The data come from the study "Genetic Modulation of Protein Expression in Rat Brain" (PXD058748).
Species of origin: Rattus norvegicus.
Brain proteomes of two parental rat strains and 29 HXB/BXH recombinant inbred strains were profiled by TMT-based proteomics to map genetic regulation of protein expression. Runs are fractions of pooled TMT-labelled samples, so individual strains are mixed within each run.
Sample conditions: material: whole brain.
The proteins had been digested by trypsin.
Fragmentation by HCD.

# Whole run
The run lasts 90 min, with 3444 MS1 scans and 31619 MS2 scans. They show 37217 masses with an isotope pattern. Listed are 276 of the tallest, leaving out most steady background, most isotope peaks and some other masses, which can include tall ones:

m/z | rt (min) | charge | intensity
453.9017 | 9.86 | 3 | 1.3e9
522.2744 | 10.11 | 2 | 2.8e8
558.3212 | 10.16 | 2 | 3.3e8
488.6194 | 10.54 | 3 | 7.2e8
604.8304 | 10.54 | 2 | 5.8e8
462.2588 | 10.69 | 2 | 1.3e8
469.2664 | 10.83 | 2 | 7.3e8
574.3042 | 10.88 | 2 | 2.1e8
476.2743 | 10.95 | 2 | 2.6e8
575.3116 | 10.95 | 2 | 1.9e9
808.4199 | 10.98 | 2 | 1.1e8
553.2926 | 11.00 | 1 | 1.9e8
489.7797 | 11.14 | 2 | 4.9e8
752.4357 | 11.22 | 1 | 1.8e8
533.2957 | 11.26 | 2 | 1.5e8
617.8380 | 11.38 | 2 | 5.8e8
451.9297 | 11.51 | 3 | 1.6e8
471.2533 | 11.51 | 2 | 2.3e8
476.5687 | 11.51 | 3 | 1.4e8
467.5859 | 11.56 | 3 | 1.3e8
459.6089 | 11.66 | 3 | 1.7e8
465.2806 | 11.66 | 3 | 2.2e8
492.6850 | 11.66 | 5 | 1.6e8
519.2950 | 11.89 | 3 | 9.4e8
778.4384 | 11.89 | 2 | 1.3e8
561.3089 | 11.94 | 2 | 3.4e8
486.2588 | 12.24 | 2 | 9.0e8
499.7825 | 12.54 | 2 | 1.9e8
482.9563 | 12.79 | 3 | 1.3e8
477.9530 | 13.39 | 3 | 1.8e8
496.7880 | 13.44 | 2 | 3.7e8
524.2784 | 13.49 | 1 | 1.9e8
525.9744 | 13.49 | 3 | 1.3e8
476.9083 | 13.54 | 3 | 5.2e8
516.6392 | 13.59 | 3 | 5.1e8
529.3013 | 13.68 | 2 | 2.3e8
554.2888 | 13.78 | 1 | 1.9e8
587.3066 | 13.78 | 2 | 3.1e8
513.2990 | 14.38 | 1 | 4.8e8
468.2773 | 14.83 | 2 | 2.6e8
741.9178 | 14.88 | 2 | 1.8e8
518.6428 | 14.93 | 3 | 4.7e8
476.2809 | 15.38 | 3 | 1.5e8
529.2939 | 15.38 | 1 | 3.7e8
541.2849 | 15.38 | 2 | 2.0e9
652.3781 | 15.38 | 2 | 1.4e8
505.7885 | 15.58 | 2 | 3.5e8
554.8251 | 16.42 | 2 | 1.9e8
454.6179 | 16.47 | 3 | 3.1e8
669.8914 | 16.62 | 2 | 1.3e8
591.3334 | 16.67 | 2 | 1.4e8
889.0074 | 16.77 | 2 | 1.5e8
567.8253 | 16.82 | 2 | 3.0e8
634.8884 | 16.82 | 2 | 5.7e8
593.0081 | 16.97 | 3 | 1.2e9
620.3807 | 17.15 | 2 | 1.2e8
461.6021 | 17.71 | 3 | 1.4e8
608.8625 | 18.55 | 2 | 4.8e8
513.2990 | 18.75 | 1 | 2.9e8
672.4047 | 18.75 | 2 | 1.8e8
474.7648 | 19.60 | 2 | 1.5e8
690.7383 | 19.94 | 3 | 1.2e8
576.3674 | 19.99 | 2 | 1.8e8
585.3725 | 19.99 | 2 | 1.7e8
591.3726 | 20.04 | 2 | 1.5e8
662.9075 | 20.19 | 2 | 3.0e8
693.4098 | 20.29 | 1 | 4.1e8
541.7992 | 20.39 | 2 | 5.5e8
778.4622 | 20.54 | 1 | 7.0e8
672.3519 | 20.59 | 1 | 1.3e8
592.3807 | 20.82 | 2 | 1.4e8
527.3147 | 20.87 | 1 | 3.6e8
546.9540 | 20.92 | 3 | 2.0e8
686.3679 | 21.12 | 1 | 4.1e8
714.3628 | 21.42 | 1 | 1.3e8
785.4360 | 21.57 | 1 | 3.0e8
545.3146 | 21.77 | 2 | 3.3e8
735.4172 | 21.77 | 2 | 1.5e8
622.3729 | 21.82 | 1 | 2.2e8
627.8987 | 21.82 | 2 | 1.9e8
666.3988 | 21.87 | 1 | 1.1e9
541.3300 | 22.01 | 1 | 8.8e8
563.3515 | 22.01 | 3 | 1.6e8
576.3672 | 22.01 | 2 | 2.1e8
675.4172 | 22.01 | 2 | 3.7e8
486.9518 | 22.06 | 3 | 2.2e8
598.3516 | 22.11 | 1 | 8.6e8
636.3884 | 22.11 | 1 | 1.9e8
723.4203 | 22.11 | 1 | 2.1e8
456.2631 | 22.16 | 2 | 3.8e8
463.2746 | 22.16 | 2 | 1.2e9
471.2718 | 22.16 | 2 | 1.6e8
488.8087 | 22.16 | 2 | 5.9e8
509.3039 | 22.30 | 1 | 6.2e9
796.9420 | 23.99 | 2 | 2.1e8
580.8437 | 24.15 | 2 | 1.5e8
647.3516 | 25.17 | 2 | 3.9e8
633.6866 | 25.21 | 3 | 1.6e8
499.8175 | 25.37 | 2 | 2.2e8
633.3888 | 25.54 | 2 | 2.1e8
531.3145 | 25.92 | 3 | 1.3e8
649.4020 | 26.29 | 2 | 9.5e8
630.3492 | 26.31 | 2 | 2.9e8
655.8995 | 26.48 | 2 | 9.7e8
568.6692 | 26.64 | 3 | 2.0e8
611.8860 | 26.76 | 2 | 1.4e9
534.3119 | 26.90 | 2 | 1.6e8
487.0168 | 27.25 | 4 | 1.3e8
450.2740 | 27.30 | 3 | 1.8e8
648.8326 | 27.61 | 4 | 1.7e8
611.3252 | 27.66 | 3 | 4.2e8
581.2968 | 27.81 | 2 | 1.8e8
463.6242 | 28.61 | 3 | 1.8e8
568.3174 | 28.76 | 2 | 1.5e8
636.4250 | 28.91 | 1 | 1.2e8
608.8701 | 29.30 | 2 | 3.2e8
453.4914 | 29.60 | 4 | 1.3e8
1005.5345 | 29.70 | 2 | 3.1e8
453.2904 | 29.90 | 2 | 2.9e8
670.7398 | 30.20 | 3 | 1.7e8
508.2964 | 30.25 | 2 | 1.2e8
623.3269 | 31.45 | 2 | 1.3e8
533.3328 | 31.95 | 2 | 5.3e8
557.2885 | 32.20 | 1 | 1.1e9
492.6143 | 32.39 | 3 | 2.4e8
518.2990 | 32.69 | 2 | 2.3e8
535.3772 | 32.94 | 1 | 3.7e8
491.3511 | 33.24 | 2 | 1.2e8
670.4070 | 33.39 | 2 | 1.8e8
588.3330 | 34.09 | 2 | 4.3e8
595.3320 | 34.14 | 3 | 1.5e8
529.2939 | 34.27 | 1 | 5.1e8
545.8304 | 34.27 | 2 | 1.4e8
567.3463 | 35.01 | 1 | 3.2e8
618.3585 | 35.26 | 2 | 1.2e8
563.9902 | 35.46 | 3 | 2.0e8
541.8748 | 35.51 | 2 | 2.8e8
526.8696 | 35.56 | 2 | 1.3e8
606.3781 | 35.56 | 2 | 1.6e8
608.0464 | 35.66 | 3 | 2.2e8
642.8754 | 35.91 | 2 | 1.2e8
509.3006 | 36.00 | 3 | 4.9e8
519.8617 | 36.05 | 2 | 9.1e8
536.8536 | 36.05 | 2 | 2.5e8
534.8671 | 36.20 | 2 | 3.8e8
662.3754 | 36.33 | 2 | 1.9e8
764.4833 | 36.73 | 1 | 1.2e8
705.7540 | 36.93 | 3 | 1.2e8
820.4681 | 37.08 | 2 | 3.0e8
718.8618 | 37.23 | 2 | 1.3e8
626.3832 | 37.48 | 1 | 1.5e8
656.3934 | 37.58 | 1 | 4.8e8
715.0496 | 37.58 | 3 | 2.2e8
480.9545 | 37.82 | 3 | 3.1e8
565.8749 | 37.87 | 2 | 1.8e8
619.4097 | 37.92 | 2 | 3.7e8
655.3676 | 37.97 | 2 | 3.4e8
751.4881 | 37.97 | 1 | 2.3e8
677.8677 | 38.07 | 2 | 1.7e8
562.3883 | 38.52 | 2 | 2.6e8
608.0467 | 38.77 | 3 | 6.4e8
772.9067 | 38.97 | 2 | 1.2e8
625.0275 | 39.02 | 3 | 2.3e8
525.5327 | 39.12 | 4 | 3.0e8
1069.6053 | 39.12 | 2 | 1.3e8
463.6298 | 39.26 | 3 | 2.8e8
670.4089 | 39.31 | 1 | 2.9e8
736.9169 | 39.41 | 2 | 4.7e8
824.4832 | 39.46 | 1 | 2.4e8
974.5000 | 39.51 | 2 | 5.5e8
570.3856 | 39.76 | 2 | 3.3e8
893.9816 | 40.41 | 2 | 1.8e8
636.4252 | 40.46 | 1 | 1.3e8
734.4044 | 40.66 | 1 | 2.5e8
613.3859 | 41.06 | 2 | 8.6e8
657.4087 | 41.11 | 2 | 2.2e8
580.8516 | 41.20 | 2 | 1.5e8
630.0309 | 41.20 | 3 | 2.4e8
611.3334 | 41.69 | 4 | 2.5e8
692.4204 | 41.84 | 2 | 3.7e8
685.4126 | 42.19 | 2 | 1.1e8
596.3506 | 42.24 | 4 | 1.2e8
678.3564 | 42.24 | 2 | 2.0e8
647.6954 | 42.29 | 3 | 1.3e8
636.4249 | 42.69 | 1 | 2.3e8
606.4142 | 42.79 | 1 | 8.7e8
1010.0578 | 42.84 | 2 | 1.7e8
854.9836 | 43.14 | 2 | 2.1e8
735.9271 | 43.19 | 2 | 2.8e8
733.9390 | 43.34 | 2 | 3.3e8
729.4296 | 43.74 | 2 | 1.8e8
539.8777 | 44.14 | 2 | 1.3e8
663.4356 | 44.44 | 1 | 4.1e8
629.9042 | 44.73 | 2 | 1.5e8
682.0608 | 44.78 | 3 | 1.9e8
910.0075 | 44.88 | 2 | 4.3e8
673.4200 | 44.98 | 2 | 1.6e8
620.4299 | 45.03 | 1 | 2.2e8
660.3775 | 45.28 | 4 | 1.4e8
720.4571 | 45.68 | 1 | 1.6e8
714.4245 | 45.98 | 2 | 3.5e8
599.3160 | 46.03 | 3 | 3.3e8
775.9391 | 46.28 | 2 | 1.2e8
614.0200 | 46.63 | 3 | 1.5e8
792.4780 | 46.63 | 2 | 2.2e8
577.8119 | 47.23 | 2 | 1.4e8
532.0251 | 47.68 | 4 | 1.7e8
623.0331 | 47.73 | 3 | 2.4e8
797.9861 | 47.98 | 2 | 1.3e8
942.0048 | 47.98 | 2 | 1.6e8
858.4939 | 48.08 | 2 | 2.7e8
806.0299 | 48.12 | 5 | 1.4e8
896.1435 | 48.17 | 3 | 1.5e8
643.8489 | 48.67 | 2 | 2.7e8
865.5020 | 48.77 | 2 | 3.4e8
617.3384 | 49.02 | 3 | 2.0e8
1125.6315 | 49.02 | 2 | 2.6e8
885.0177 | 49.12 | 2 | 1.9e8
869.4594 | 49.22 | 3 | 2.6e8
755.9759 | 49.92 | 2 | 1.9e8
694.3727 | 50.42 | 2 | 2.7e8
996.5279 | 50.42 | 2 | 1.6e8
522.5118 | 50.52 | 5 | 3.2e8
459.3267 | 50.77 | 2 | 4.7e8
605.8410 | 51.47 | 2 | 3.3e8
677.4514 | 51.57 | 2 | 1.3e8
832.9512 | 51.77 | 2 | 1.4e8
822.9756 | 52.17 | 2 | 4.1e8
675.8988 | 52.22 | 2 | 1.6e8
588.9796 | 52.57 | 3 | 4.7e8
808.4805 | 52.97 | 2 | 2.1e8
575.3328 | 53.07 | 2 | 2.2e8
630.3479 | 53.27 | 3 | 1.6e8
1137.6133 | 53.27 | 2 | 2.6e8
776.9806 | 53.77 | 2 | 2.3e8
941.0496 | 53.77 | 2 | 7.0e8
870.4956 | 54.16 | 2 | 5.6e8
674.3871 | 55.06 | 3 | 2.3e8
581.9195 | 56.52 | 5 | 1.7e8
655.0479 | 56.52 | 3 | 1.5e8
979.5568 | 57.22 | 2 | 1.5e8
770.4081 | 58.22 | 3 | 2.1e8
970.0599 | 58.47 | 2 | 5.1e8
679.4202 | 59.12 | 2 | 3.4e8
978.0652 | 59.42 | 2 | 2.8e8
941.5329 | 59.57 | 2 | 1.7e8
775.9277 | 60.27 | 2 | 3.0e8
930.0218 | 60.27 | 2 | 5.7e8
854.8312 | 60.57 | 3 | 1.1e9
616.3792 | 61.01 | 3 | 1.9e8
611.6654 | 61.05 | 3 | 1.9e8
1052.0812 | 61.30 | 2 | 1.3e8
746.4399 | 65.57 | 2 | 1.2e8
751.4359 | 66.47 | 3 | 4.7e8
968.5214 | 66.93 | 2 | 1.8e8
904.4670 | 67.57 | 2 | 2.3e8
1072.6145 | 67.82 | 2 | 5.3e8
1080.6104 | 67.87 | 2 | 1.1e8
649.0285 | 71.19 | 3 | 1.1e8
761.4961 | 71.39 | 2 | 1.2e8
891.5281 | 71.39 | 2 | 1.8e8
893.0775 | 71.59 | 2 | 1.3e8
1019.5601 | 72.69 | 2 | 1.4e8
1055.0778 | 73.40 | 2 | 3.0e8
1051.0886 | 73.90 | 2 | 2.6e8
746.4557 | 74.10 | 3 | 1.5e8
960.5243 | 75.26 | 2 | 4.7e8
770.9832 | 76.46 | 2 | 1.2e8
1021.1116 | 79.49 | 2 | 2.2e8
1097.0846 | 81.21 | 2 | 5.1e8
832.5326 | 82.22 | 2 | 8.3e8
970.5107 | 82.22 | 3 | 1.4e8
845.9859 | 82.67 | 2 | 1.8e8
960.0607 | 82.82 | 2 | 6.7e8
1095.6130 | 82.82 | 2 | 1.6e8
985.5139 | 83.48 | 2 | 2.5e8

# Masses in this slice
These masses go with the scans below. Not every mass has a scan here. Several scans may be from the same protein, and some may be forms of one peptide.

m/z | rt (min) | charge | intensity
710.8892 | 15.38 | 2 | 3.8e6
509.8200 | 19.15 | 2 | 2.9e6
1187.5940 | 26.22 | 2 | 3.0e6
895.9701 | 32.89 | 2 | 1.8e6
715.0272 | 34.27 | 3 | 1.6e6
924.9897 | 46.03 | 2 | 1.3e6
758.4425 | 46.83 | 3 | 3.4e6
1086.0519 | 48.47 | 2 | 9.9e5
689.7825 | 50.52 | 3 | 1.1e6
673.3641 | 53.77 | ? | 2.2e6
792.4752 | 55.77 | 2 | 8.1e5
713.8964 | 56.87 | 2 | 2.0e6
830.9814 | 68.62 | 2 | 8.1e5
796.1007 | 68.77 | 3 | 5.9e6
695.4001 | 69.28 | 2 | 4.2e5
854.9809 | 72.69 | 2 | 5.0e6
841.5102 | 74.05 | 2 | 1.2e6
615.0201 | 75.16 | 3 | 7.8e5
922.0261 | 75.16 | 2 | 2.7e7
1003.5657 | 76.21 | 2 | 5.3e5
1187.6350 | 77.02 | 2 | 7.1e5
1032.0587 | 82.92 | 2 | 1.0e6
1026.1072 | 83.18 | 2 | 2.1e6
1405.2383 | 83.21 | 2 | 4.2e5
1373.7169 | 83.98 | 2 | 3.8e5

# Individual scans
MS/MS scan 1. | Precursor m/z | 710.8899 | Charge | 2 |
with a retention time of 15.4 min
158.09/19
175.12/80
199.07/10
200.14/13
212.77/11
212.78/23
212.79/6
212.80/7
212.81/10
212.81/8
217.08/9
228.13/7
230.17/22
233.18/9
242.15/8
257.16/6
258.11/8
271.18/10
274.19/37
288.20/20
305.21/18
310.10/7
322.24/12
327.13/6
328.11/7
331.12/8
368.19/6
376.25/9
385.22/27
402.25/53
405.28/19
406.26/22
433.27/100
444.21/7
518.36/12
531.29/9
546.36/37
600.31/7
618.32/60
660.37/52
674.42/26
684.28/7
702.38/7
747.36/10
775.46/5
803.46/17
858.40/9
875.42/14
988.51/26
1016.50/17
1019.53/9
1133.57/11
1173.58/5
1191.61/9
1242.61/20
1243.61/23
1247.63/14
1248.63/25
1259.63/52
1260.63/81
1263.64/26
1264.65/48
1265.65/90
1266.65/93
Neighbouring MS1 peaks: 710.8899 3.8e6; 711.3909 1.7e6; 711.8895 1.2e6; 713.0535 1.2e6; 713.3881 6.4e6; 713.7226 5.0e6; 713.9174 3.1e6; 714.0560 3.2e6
Candidate sequences:
- (tmtpro)-QIQESENIR	0.99
Matched peaks: y1-NH3 = 158.09, y1 = 175.12, ES-H2O internal = 199.07, NI-CO internal = 200.14, ES internal = 217.08, NI internal = 228.13, IQ internal = 242.15, QE internal = 258.11, y2-NH3 = 271.18, y2 = 288.20, intact tag = 305.21, SEN internal = 331.12, y3-NH3 = 385.22, y3 = 402.25, a1 = 405.28, b1 = 433.27, SENI internal = 444.21, a2 = 518.36, y4 = 531.29, b2 = 546.36, y5-H2O = 600.31, y5 = 618.32, b3 = 674.42, parent-NH3(2+) = 702.38, y6 = 747.36, a4 = 775.46, b4 = 803.46, y7-NH3 = 858.40, y7 = 875.42, y8 = 988.51, b6 = 1019.53, b7 = 1133.57

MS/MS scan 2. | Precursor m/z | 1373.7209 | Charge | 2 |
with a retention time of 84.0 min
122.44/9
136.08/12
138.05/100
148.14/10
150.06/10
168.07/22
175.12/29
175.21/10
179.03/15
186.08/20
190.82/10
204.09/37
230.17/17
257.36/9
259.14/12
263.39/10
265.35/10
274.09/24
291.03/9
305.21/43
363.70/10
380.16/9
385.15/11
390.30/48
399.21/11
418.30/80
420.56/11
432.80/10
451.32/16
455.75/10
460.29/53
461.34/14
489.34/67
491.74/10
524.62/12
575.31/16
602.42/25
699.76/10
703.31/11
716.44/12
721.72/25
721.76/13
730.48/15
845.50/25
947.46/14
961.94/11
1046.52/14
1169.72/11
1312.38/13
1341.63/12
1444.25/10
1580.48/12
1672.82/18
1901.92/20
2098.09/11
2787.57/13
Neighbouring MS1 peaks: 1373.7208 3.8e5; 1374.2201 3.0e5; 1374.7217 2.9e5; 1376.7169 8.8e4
Candidate sequences:
- (tmtpro)-LALQDAASGLQEQAVGWEDLATR	0.99
Matched peaks: y1 = 175.12, y2-NH3 = 259.14, intact tag = 305.21, a1 = 390.30, b1 = 418.30, y4 = 460.29, a2 = 461.34, b2 = 489.34, y5 = 575.31, b3 = 602.42, b4 = 730.48, b5 = 845.50, y8 = 947.46, y9 = 1046.52, y15 = 1672.82, y18 = 1901.92

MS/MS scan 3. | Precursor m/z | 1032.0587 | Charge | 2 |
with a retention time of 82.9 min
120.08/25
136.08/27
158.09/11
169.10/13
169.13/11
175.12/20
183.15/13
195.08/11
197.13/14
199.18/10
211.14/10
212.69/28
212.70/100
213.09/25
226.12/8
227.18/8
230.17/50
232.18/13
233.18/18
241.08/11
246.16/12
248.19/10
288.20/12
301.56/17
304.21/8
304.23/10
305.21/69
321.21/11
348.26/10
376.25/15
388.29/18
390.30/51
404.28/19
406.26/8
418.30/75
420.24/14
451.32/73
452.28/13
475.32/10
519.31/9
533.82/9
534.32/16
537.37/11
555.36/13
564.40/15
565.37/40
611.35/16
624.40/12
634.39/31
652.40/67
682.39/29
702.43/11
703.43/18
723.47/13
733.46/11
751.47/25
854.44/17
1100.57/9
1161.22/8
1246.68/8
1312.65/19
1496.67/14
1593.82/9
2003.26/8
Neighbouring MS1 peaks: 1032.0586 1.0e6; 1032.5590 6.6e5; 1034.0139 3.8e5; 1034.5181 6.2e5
Candidate sequences:
- (tmtpro)-LFSVPDFVGDAC(cam)K(tmtpro)	0.99
Matched peaks: imm F = 120.08, intact tag = 305.21, a1 = 390.30, b1 = 418.30, y1 = 451.32, a2 = 537.37, b2 = 565.37, y2 = 611.35, a3 = 624.40, b3-H2O = 634.39, b3 = 652.40, y3 = 682.39, a4 = 723.47, b4-H2O = 733.46, b4 = 751.47, y5 = 854.44, y7 = 1100.57, y9 = 1312.65

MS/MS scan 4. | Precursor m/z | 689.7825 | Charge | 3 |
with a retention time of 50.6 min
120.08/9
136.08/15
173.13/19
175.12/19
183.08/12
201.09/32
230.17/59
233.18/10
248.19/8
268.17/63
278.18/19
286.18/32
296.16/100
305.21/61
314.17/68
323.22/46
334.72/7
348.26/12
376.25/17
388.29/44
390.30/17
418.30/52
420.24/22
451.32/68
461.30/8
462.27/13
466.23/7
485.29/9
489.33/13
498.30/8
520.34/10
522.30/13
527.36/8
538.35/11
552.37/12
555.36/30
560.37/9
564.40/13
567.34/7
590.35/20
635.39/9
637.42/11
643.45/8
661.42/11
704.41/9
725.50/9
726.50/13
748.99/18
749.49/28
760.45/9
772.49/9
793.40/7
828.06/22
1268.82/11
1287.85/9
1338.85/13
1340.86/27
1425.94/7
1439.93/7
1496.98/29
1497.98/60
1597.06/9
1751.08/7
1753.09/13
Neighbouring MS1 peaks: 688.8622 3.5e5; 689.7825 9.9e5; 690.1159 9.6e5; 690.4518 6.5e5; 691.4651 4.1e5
Candidate sequences:
- (ac)-ASIVPLK(tmtpro)EK(tmtpro)K(tmtpro)	0.90
Matched peaks: b2-H2O = 183.08, b2 = 201.09, a3 = 286.18, b3-H2O = 296.16, intact tag = 305.21, b3 = 314.17, y1 = 451.32, PLK(tmtpro) internal = 643.45, PLK(tmtpro)E internal = 772.49, y6(2+) = 828.06

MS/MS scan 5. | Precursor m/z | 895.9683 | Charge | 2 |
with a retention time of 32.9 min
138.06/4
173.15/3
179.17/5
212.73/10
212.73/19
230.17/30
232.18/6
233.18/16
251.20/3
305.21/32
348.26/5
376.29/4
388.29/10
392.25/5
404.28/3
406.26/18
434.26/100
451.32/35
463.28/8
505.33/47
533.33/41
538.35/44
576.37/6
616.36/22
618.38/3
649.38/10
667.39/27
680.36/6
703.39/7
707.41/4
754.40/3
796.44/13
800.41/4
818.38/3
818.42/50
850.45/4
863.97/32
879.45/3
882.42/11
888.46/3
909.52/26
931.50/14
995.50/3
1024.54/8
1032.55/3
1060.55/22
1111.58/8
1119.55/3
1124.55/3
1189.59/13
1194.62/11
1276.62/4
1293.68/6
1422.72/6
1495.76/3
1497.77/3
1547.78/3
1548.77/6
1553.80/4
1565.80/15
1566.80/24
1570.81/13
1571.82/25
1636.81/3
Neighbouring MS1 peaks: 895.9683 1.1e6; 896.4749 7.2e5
Candidate sequences:
- (tmtpro)-EVM(ox)SDLEESK(tmtpro)	0.99
Matched peaks: intact tag = 305.21, a1 = 406.26, b1 = 434.26, y1 = 451.32, a2 = 505.33, b2 = 533.33, y2 = 538.35, b3-CH4SO = 616.36, y3-H2O = 649.38, y3 = 667.39, b3 = 680.36, b4-CH4SO = 703.39, y4 = 796.44, b5-CH4SO = 818.42, parent-CH4SO(2+) = 863.97, b5 = 882.42, y5 = 909.52, b6-CH4SO = 931.50, b6 = 995.50, y6 = 1024.54, b7-CH4SO = 1060.55, y7 = 1111.58, b7 = 1124.55, b8-CH4SO = 1189.59, y8-CH4SO = 1194.62, b9-CH4SO = 1276.62, y9-CH4SO = 1293.68

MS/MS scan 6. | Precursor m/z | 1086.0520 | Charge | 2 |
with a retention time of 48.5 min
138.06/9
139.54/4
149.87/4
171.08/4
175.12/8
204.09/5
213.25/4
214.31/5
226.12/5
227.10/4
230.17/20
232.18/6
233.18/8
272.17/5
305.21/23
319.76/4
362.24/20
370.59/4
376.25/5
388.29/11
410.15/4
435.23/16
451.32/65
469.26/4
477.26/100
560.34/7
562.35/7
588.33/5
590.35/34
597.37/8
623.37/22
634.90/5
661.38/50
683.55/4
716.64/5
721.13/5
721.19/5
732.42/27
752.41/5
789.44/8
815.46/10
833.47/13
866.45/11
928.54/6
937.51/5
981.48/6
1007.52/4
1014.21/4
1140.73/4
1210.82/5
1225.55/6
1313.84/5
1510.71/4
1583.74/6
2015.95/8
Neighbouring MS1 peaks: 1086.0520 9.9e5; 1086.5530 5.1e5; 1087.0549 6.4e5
Candidate sequences:
- (tmtpro)-GDIAATLEDDNEGDK(tmtpro)	0.99
Matched peaks: intact tag = 305.21, b1 = 362.24, y1 = 451.32, b2 = 477.26, a3 = 562.35, b3 = 590.35, y3 = 623.37, b4 = 661.38, b5 = 732.42, y4 = 752.41, b6-H2O = 815.46, b6 = 833.47, y5 = 866.45, b7-H2O = 928.54, y6 = 981.48, y8 = 1225.55, y11 = 1510.71

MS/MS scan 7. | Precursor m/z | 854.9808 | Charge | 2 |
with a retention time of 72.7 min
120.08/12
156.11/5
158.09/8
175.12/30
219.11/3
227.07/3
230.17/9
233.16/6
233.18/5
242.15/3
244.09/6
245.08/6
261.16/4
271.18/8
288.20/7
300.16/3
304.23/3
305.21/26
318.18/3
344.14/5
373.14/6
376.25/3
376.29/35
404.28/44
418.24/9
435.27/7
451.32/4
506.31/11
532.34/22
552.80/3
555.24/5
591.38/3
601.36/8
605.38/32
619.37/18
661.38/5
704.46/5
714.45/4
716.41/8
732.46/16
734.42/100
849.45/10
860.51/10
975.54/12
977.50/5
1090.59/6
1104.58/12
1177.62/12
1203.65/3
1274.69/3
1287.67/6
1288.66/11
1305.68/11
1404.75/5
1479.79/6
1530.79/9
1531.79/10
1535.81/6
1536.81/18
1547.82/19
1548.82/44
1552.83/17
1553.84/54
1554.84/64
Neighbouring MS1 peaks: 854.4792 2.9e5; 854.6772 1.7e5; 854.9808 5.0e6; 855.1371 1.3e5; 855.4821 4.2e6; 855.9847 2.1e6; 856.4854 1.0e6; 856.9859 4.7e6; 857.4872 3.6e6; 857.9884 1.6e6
Candidate sequences:
- (tmtpro)-VQSLQDEVAFLR	0.99
Matched peaks: imm F = 120.08, y1-NH3 = 158.09, y1 = 175.12, AF internal = 219.11, DE-H2O internal = 227.07, FL-CO internal = 233.16, LQ internal = 242.15, QD internal = 244.09, DE internal = 245.08, FL internal = 261.16, y2-NH3 = 271.18, y2 = 288.20, EVA internal = 300.16, intact tag = 305.21, VAF internal = 318.18, DEV internal = 344.14, QDE internal = 373.14, a1 = 376.29, b1 = 404.28, y3-NH3 = 418.24, y3 = 435.27, y4 = 506.31, b2 = 532.34, a3 = 591.38, b3-H2O = 601.36, y5 = 605.38, b3 = 619.37, a4 = 704.46, b4-H2O = 714.45, y6-H2O = 716.41, b4 = 732.46, y6 = 734.42, y7 = 849.45, b5 = 860.51, b6 = 975.54, y8 = 977.50, y9 = 1090.59, b7 = 1104.58, y10 = 1177.62, b8 = 1203.65, b9 = 1274.69, y11-H2O = 1287.67, y11-NH3 = 1288.66, y11 = 1305.68

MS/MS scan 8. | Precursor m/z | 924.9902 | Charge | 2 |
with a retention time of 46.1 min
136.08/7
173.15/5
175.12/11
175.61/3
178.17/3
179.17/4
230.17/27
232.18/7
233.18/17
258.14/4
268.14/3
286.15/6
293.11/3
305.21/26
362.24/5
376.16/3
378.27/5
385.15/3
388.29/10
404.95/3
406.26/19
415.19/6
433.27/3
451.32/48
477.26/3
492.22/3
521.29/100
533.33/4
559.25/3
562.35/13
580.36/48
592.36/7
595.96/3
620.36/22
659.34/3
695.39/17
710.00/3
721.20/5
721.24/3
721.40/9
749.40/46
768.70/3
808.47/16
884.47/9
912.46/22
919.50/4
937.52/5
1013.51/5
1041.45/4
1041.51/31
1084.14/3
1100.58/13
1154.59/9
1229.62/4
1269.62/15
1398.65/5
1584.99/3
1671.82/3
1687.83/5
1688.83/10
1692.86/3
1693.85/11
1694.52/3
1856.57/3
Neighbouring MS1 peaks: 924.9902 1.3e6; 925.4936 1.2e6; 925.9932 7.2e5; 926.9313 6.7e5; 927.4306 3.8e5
Candidate sequences:
- (tmtpro)-TDVEYELDEK(tmtpro)	0.99
Matched peaks: imm Y = 136.08, EY internal = 293.11, intact tag = 305.21, a1 = 378.27, b1 = 406.26, y1 = 451.32, b2 = 521.29, y2-H2O = 562.35, y2 = 580.36, a3 = 592.36, b3 = 620.36, y3 = 695.39, a4 = 721.40, b4 = 749.40, y4 = 808.47, a5 = 884.47, b5 = 912.46, y5-H2O = 919.50, y5 = 937.52, a6 = 1013.51, b6 = 1041.51, y6 = 1100.58, b7 = 1154.59, y7 = 1229.62, b8 = 1269.62, b9 = 1398.65

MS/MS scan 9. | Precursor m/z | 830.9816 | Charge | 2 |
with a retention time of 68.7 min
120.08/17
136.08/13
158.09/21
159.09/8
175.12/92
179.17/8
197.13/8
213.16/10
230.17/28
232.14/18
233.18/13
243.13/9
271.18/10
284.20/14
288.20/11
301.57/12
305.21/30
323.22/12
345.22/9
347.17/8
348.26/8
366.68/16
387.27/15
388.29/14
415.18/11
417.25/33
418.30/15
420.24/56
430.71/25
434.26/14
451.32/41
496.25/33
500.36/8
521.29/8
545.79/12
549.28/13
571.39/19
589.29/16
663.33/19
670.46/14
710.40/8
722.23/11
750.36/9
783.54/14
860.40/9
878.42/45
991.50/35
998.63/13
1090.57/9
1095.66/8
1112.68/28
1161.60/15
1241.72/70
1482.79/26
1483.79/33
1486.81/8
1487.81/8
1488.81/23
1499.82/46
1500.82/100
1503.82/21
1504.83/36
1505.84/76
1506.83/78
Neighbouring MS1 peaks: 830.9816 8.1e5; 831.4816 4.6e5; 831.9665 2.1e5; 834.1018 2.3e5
Candidate sequences:
- (tmtpro)-DENSQLVAIVLR	0.99
Matched peaks: y1-NH3 = 158.09, y1 = 175.12, y2-NH3 = 271.18, LVA internal = 284.20, y2 = 288.20, intact tag = 305.21, y3 = 387.27, b1 = 420.24, y4 = 500.36, a2 = 521.29, b2 = 549.28, y5 = 571.39, b3 = 663.33, y6 = 670.46, b4 = 750.36, y7 = 783.54, b5-H2O = 860.40, b5 = 878.42, b6 = 991.50, y9 = 998.63, b7 = 1090.57, y10-NH3 = 1095.66, y10 = 1112.68, b8 = 1161.60, y11 = 1241.72

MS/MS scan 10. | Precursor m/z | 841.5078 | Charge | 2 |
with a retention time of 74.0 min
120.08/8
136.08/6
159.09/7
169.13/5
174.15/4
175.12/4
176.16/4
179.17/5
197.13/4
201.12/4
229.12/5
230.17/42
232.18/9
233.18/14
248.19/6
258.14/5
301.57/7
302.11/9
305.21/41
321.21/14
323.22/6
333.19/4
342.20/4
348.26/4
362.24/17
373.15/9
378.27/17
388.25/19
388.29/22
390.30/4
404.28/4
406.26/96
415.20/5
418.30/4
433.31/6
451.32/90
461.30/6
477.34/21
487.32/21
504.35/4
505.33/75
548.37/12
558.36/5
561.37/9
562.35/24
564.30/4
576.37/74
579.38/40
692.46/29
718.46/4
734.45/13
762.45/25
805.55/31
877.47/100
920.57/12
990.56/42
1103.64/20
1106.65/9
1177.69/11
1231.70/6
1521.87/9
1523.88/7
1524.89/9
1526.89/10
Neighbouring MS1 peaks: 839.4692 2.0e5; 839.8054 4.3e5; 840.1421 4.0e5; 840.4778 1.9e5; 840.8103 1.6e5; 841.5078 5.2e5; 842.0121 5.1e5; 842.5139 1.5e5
Candidate sequences:
- (tmtpro)-TVAWDLLQK(tmtpro)	0.99
Matched peaks: imm W = 159.09, DL-CO internal = 201.12, DL internal = 229.12, WD internal = 302.11, intact tag = 305.21, DLL internal = 342.20, AWD internal = 373.15, a1 = 378.27, b1 = 406.26, WDL internal = 415.20, y1-H2O = 433.31, y1 = 451.32, a2 = 477.34, b2-H2O = 487.32, b2 = 505.33, a3 = 548.37, b3-H2O = 558.36, y2-H2O = 561.37, y2-NH3 = 562.35, b3 = 576.37, y2 = 579.38, y3 = 692.46, a4 = 734.45, b4 = 762.45, y4 = 805.55, b5 = 877.47, y5 = 920.57, b6 = 990.56, b7 = 1103.64, y6 = 1106.65, y7 = 1177.69, b8 = 1231.70

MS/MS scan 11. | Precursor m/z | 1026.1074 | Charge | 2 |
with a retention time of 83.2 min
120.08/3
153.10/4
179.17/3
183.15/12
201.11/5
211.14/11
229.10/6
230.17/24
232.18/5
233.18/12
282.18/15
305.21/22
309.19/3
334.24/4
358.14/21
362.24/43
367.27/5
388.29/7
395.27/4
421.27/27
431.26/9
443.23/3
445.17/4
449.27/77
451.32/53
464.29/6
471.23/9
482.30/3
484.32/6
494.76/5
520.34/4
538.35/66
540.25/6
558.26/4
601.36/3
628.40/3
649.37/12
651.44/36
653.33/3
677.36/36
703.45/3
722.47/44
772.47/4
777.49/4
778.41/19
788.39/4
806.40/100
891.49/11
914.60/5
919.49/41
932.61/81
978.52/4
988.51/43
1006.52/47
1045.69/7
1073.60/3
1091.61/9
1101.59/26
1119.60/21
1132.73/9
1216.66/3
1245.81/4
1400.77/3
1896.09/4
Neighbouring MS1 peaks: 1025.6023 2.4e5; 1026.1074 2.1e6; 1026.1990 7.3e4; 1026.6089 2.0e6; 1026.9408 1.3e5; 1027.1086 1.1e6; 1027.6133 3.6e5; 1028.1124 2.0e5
Candidate sequences:
- (tmtpro)-GSPMEISLPIALSK(tmtpro)	0.99
Matched peaks: LP-CO internal = 183.15, PM-CO internal = 201.11, LP internal = 211.14, PM internal = 229.10, PIA internal = 282.18, intact tag = 305.21, a1 = 334.24, PME internal = 358.14, b1 = 362.24, LPIA internal = 395.27, a2 = 421.27, b2-H2O = 431.26, SPME internal = 445.17, b2 = 449.27, y1 = 451.32, PMEI internal = 471.23, PIALS internal = 482.30, y2-H2O = 520.34, y2 = 538.35, PMEIS internal = 558.26, a4 = 649.37, y3 = 651.44, b4 = 677.36, y4 = 722.47, a5 = 778.41, b5-H2O = 788.39, b5 = 806.40, a6 = 891.49, y6-H2O = 914.60, b6 = 919.49, y6 = 932.61, a7 = 978.52, b7-H2O = 988.51, b7 = 1006.52, y7 = 1045.69, a8 = 1091.61, b8-H2O = 1101.59, b8 = 1119.60, y8 = 1132.73, b9 = 1216.66, y9 = 1245.81, b11 = 1400.77

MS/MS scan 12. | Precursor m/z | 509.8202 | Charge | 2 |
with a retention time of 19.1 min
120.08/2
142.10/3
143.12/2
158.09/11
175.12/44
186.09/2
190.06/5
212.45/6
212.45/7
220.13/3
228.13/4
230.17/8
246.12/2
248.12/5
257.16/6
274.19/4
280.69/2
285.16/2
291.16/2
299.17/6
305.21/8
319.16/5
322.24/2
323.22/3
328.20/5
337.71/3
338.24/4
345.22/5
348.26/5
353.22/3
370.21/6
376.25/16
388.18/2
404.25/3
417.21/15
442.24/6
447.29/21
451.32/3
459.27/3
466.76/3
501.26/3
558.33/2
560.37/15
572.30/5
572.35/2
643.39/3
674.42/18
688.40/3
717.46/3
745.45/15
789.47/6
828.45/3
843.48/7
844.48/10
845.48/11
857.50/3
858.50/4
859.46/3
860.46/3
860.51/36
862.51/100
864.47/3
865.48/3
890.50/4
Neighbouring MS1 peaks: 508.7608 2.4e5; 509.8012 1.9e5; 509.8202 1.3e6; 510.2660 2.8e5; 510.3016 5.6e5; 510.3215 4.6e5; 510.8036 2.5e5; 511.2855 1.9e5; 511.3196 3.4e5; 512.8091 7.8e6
Candidate sequences:
- (tmtpro)-AALNAVR	0.90
Matched peaks: y1-NH3 = 158.09, y1 = 175.12, y2-NH3 = 257.16, y2 = 274.19, NAV internal = 285.16, ALN internal = 299.17, intact tag = 305.21, y3-NH3 = 328.20, y3 = 345.22, a1 = 348.26, ALNA internal = 370.21, b1 = 376.25, y4-NH3 = 442.24, b2 = 447.29, y4 = 459.27, b3 = 560.37, y5 = 572.35, y6 = 643.39, b4 = 674.42, a5 = 717.46, b5 = 745.45

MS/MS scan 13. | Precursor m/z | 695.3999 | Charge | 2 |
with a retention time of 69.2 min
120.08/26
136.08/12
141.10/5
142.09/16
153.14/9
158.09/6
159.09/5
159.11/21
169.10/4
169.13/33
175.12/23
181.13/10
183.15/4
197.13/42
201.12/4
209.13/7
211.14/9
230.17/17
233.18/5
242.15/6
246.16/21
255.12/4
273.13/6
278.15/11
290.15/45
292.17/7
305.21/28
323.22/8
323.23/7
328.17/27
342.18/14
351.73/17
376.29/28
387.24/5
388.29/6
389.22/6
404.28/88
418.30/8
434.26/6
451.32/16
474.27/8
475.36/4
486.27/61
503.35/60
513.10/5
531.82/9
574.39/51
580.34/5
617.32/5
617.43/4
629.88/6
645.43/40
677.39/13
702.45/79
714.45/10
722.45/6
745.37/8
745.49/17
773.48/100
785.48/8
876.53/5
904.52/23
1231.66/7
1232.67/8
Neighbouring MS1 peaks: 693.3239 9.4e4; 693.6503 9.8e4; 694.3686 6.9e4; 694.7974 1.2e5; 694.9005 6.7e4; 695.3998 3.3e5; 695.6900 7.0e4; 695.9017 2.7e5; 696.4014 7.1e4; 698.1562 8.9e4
Candidate sequences:
- (tmtpro)-VLGAGAGAWGAR	0.99
Matched peaks: y1-NH3 = 158.09, imm W = 159.09, y1 = 175.12, LGA internal = 242.15, y2 = 246.16, intact tag = 305.21, a1 = 376.29, b1 = 404.28, b3 = 574.39, y6 = 617.32, a4 = 617.43, b4 = 645.43, b5 = 702.45, y8 = 745.37, a6 = 745.49, b6 = 773.48

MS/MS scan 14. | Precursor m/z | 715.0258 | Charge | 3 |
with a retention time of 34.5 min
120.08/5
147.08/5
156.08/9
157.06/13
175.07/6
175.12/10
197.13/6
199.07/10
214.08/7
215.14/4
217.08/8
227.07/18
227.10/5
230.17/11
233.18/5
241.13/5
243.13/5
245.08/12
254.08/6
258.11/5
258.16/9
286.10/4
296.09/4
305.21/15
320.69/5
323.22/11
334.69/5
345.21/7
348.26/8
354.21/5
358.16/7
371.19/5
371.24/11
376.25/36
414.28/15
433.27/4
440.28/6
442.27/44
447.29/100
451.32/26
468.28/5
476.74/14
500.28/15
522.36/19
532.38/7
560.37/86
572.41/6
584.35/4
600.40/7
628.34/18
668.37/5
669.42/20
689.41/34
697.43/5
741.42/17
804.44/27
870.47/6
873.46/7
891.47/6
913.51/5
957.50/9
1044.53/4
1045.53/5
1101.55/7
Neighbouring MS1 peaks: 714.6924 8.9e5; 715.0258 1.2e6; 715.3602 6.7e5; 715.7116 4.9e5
Candidate sequences:
- (tmtpro)-AALEDSSGSSELQEIM(ox)R	0.90
Matched peaks: y1 = 175.12, y2-CH4SO = 258.16, intact tag = 305.21, a1 = 348.26, LED internal = 358.16, ELQ internal = 371.19, y3-CH4SO = 371.24, b1 = 376.25, b2 = 447.29, y4-CH4SO = 500.28, a3 = 532.38, b3 = 560.37, y5-CH4SO = 628.34, b4 = 689.41, y6-CH4SO = 741.42, b5 = 804.44, y7-CH4SO = 870.47, b6-H2O = 873.46, b6 = 891.47, y8-CH4SO = 957.50, y9-CH4SO = 1044.53, y9-CH4SO M+1 = 1045.53, y10-CH4SO = 1101.55

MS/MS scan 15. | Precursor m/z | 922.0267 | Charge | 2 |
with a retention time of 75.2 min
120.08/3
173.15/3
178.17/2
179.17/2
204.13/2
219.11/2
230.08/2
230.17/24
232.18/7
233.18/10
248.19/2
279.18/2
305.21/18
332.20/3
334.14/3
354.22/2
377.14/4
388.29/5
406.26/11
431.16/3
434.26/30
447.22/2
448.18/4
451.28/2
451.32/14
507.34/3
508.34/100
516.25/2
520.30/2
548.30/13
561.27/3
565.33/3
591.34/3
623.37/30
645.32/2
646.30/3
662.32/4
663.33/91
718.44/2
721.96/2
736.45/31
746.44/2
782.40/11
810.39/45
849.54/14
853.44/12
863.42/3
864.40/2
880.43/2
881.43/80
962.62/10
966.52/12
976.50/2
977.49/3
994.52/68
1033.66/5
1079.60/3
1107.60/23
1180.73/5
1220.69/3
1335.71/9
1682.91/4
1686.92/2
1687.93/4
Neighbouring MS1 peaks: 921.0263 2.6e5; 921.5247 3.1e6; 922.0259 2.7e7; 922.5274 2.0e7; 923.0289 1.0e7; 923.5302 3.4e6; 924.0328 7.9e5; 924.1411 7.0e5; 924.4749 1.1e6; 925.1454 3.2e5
Candidate sequences:
- (tmtpro)-ENDFALIIDGK(tmtpro)	0.99
Matched peaks: imm F = 120.08, FA internal = 219.11, ND internal = 230.08, intact tag = 305.21, FAL internal = 332.20, DFA internal = 334.14, NDF internal = 377.14, a1 = 406.26, b1 = 434.26, DFAL internal = 447.22, NDFA internal = 448.18, y1 = 451.32, y2 = 508.34, a2 = 520.30, b2 = 548.30, y3 = 623.37, b3-H2O = 645.32, b3-NH3 = 646.30, b3 = 663.33, y4-H2O = 718.44, y4 = 736.45, a4 = 782.40, b4 = 810.39, y5 = 849.54, a5 = 853.44, b5-H2O = 863.42, b5-NH3 = 864.40, b5 = 881.43, y6 = 962.62, a6 = 966.52, b6-H2O = 976.50, b6-NH3 = 977.49, b6 = 994.52, y7 = 1033.66, a7 = 1079.60, b7 = 1107.60, y8 = 1180.73, b8 = 1220.69, b9 = 1335.71

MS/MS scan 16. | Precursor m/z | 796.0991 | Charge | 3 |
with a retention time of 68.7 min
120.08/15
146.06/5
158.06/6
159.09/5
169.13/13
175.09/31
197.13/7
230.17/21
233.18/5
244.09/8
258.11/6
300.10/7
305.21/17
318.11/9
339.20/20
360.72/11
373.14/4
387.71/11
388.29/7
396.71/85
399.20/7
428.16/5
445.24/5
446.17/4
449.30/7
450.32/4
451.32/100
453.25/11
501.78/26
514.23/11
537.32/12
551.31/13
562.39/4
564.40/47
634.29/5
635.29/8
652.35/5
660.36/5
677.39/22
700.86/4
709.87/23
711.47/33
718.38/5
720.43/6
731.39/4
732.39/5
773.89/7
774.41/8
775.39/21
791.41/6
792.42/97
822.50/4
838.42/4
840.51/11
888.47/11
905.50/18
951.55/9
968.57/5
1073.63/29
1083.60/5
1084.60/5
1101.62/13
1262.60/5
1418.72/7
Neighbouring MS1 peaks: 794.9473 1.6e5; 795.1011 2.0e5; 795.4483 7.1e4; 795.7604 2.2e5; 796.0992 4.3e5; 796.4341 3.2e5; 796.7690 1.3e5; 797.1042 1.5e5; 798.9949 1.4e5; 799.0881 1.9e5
Candidate sequences: unidentified

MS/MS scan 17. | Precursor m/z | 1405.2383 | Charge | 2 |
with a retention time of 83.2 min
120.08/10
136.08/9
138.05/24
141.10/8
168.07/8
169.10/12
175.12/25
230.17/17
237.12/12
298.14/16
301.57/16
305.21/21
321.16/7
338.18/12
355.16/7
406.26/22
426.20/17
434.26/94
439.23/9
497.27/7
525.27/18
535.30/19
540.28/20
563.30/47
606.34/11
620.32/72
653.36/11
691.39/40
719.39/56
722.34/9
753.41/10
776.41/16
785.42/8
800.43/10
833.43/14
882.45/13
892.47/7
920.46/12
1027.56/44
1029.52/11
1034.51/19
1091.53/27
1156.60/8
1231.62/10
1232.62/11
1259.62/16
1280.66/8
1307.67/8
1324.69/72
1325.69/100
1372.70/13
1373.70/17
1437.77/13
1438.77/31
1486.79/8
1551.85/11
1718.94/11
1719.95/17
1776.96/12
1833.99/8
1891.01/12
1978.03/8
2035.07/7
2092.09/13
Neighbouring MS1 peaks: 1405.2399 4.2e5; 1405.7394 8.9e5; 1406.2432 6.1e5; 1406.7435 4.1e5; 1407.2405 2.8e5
Candidate sequences:
- (tmtpro)-EEGVGGSGGGPALLPAEGAVFLTTYR	0.99
Matched peaks: imm F = 120.08, imm Y = 136.08, PA-CO internal = 141.10, PA internal = 169.10, y1 = 175.12, PAE internal = 298.14, intact tag = 305.21, y2-NH3 = 321.16, y2 = 338.18, PAEG internal = 355.16, a1 = 406.26, PAEGA internal = 426.20, b1 = 434.26, y3 = 439.23, PAEGAV internal = 525.27, a2 = 535.30, y4 = 540.28, b2 = 563.30, b3 = 620.32, y5 = 653.36, a4 = 691.39, b4 = 719.39, b5 = 776.41, y6 = 800.43, b6 = 833.43, a7 = 892.47, b7 = 920.46, y9 = 1027.56, b9 = 1034.51, b10 = 1091.53, y10 = 1156.60, a12 = 1231.62, a12 M+1 = 1232.62, b12 = 1259.62, y12-NH3 = 1307.67, y12 = 1324.69, y12 M+1 = 1325.69, b13 = 1372.70, b13 M+1 = 1373.70, y13 = 1437.77, y16 = 1718.94, y16 M+1 = 1719.95

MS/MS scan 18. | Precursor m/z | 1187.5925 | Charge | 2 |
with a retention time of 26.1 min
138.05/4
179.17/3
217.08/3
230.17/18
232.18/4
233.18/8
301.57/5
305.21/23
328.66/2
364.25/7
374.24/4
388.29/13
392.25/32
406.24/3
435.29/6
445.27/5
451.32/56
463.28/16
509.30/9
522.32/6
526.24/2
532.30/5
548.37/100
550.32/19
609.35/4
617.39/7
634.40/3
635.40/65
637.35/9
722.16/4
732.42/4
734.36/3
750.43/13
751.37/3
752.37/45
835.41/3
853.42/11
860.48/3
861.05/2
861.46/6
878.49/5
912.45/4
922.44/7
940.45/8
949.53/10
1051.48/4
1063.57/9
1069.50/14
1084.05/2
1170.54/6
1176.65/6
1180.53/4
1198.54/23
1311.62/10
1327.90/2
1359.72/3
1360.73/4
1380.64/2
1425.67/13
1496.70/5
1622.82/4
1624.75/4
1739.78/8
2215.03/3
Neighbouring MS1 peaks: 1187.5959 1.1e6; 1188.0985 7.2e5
Candidate sequences:
- (tmtpro)-SASSDTSEELNAQDSPK(tmtpro)	0.99
Matched peaks: DT internal = 217.08, intact tag = 305.21, a1 = 364.25, b1 = 392.25, a2 = 435.29, b2-H2O = 445.27, y1 = 451.32, b2 = 463.28, a3 = 522.32, b3-H2O = 532.30, y2 = 548.37, b3 = 550.32, a4 = 609.35, y3-H2O = 617.39, y3 = 635.40, b4 = 637.35, y4-H2O = 732.42, b5-H2O = 734.36, y4 = 750.43, b5 = 752.37, b6-H2O = 835.41, b6 = 853.42, y5-H2O = 860.48, y5-NH3 = 861.46, y5 = 878.49, a7 = 912.45, b7-H2O = 922.44, b7 = 940.45, y6 = 949.53, b8-H2O = 1051.48, y7 = 1063.57, b8 = 1069.50, a9 = 1170.54, y8 = 1176.65, b9-H2O = 1180.53, b9 = 1198.54, b10 = 1311.62, b11 = 1425.67, b12 = 1496.70, y12 = 1622.82, b13 = 1624.75, b14 = 1739.78

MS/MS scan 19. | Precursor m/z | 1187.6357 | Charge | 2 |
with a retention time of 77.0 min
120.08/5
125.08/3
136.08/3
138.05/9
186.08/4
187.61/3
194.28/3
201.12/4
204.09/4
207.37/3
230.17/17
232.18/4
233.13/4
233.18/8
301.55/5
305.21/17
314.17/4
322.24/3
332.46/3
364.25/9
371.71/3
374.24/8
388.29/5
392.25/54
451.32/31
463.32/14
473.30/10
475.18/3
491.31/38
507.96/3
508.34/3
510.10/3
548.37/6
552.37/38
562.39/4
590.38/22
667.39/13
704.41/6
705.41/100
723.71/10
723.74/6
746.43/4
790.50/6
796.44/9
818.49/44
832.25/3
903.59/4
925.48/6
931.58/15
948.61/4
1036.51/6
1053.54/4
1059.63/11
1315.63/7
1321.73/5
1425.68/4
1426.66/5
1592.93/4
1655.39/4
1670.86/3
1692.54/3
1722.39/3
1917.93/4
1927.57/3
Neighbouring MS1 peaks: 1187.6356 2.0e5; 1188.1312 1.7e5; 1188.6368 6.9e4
Candidate sequences:
- (tmtpro)-SVVDLIQFDQEEDTK(tmtpro)	0.99
Matched peaks: imm F = 120.08, intact tag = 305.21, VVD internal = 314.17, a1 = 364.25, b1 = 392.25, y1 = 451.32, a2 = 463.32, b2-H2O = 473.30, b2 = 491.31, y2 = 552.37, a3 = 562.39, b3 = 590.38, y3 = 667.39, b4 = 705.41, a5 = 790.50, y4 = 796.44, b5 = 818.49, a6 = 903.59, y5 = 925.48, b6 = 931.58, y6-NH3 = 1036.51, y6 = 1053.54, b7 = 1059.63, y8 = 1315.63, b9 = 1321.73, y9-H2O = 1425.68, y9-NH3 = 1426.66

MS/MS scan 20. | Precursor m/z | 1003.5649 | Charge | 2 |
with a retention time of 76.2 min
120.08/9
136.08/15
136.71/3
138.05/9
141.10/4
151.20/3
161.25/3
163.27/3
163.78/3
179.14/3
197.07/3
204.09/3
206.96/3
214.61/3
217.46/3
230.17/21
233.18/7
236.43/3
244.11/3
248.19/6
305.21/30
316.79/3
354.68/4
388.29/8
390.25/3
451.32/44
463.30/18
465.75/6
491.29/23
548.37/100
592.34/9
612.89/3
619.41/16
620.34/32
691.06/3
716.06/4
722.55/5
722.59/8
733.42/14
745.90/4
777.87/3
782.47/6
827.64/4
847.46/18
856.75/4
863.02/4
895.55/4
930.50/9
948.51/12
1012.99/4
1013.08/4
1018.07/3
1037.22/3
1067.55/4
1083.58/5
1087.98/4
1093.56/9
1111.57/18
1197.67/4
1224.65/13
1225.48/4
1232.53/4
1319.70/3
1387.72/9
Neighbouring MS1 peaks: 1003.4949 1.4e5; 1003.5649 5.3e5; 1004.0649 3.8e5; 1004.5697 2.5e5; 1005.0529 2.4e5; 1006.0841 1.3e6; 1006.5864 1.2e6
Candidate sequences:
- (tmtpro)-WELNTYLYAPK(tmtpro)	0.99
Matched peaks: imm Y = 136.08, intact tag = 305.21, y1 = 451.32, a1 = 463.30, b1 = 491.29, y2 = 548.37, a2 = 592.34, y3 = 619.41, b2 = 620.34, b3 = 733.42, y4 = 782.47, b4 = 847.46, y5 = 895.55, b5-H2O = 930.50, b5 = 948.51, a6 = 1083.58, b6-H2O = 1093.56, b6 = 1111.57, b7 = 1224.65, b8 = 1387.72

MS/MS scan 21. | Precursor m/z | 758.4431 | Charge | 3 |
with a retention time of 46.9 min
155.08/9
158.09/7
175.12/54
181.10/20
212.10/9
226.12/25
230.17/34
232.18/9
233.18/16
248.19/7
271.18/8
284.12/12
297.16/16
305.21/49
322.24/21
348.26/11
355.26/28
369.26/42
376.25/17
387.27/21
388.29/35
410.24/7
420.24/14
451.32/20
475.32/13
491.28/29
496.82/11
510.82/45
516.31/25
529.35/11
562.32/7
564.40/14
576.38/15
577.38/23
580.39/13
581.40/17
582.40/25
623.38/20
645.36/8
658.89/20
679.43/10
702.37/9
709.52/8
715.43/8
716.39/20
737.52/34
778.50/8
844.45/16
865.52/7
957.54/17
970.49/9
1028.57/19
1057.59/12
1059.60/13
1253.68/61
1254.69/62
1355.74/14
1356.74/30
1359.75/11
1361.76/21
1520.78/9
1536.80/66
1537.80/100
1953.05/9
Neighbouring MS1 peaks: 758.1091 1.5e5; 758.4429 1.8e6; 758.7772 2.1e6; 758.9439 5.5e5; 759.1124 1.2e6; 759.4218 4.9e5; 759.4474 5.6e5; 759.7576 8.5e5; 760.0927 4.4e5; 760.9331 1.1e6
Candidate sequences:
- (tmtpro)-K(tmtpro)PGEPQALQAEEVLR	0.99
Matched peaks: y1-NH3 = 158.09, y1 = 175.12, y2-NH3 = 271.18, PGE internal = 284.12, PQA internal = 297.16, intact tag = 305.21, b1(2+) = 369.26, y3 = 387.27, PQAL internal = 410.24, b4(2+) = 510.82, y4 = 516.31, b6(2+) = 623.38, y5 = 645.36, b7(2+) = 658.89, a1 = 709.52, b8(2+) = 715.43, y6 = 716.39, b1 = 737.52, y7 = 844.45, y8 = 957.54, y9 = 1028.57, y11 = 1253.68, y11 M+1 = 1254.69, y14 = 1536.80, y14 M+1 = 1537.80

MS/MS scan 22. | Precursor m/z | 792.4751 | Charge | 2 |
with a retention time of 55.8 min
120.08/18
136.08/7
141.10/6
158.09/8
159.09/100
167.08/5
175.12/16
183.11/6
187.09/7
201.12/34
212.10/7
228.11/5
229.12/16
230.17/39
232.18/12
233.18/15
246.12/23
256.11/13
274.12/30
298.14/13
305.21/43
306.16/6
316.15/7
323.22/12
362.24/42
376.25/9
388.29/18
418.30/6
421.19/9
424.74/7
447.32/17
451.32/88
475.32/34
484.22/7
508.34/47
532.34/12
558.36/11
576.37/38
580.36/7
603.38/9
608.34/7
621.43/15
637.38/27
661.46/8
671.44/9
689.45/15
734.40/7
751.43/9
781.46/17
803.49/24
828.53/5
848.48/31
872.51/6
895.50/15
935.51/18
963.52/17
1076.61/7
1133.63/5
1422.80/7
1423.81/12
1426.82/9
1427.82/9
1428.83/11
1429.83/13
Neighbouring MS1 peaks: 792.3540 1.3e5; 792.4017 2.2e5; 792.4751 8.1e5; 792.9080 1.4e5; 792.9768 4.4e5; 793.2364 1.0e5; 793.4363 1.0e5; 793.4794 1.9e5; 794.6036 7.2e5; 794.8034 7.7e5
Candidate sequences:
- (tmtpro)-GLTLNC(cam)LGK(tmtpro)	0.99
Matched peaks: intact tag = 305.21, b1 = 362.24, a2 = 447.32, y1 = 451.32, b2 = 475.32, y2 = 508.34, b3-H2O = 558.36, b3 = 576.37, y3 = 621.43, a4 = 661.46, b4-H2O = 671.44, b4 = 689.45, y4 = 781.46, b5 = 803.49, y5 = 895.50, b6 = 963.52, b7 = 1076.61, b8 = 1133.63

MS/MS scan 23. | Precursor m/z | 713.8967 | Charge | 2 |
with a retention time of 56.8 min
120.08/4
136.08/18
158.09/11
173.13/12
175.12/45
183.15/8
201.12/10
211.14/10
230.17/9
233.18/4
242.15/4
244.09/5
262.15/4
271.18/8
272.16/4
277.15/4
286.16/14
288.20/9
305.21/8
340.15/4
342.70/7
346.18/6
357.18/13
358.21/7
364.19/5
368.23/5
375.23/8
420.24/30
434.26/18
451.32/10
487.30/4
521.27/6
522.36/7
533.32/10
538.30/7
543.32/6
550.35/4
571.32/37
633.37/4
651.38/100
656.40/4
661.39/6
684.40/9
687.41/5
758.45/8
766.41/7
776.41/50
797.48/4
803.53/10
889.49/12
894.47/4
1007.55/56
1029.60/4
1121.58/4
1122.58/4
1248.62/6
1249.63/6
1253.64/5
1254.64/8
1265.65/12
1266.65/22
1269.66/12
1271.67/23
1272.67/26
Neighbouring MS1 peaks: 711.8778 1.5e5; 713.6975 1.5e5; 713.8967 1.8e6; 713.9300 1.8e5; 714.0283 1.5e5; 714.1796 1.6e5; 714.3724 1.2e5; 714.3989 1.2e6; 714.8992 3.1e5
Candidate sequences:
- (tmtpro)-DLQDLYSIR	0.99
Matched peaks: imm Y = 136.08, y1-NH3 = 158.09, SI-CO internal = 173.13, y1 = 175.12, SI internal = 201.12, LQ internal = 242.15, QD internal = 244.09, y2-NH3 = 271.18, LY internal = 277.15, y2 = 288.20, intact tag = 305.21, LYS-H2O internal = 346.18, LQD internal = 357.18, y3-NH3 = 358.21, LYS internal = 364.19, y3 = 375.23, b1 = 420.24, y4-NH3 = 521.27, b2 = 533.32, y4 = 538.30, y5-H2O = 633.37, y5 = 651.38, b3 = 661.39, y6 = 766.41, b4 = 776.41, b5 = 889.49, y7 = 894.47, y8 = 1007.55, b7-H2O = 1121.58, b7-H2O M+1 = 1122.58

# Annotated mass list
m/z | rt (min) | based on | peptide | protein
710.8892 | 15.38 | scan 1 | (tmtpro)-QIQESENIR | Mylk
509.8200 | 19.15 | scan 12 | (tmtpro)-AALNAVR | Nherf1
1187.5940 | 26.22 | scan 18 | (tmtpro)-SASSDTSEELNAQDSPK(tmtpro) | Nherf1
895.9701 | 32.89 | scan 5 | (tmtpro)-EVM(ox)SDLEESK(tmtpro) | Ampd2
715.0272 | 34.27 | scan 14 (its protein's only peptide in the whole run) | (tmtpro)-AALEDSSGSSELQEIM(ox)R | Eps8 (rests on one peptide)
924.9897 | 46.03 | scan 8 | (tmtpro)-TDVEYELDEK(tmtpro) | Alpl
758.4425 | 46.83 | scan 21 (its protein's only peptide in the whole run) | (tmtpro)-K(tmtpro)PGEPQALQAEEVLR | Ptprr (rests on one peptide)
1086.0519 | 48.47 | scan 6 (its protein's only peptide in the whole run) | (tmtpro)-GDIAATLEDDNEGDK(tmtpro) | Eif5b (rests on one peptide)
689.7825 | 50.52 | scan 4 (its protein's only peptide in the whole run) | (ac)-ASIVPLK(tmtpro)EK(tmtpro)K(tmtpro) | Atp5mf (rests on one peptide)
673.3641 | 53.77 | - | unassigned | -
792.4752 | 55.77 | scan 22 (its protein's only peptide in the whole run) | (tmtpro)-GLTLNC(cam)LGK(tmtpro) | Naa15 (rests on one peptide)
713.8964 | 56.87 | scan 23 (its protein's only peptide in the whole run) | (tmtpro)-DLQDLYSIR | Focad (rests on one peptide)
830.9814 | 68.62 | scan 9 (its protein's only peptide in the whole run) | (tmtpro)-DENSQLVAIVLR | Dcaf1 (rests on one peptide)
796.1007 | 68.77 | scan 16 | unassigned | -
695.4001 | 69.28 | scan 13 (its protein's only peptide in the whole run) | (tmtpro)-VLGAGAGAWGAR | Taf9b (rests on one peptide)
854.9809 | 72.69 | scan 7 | (tmtpro)-VQSLQDEVAFLR | Nefm
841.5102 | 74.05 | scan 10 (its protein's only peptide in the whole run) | (tmtpro)-TVAWDLLQK(tmtpro) | Usp31 (rests on one peptide)
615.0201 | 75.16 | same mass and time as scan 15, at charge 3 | (tmtpro)-ENDFALIIDGK(tmtpro) | Atp8a1
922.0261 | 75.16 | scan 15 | (tmtpro)-ENDFALIIDGK(tmtpro) | Atp8a1
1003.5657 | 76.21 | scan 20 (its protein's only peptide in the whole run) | (tmtpro)-WELNTYLYAPK(tmtpro) | Oga (rests on one peptide)
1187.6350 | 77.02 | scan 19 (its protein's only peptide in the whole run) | (tmtpro)-SVVDLIQFDQEEDTK(tmtpro) | Ufsp2 (rests on one peptide)
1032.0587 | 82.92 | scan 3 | (tmtpro)-LFSVPDFVGDAC(cam)K(tmtpro) | Mvp
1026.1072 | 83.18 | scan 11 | (tmtpro)-GSPMEISLPIALSK(tmtpro) | Lta4h
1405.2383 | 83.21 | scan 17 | (tmtpro)-EEGVGGSGGGPALLPAEGAVFLTTYR | Sbf1
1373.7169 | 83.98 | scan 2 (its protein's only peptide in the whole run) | (tmtpro)-LALQDAASGLQEQAVGWEDLATR | Mmrn2 (rests on one peptide)

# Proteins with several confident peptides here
- Scans 12 and 18: 2 peptides of Na(+)/H(+) exchange regulatory cofactor NHE-RF1 (Nherf1, Q9JJ19). These scans cover residues 81-87 and 285-301 of its 356 residues.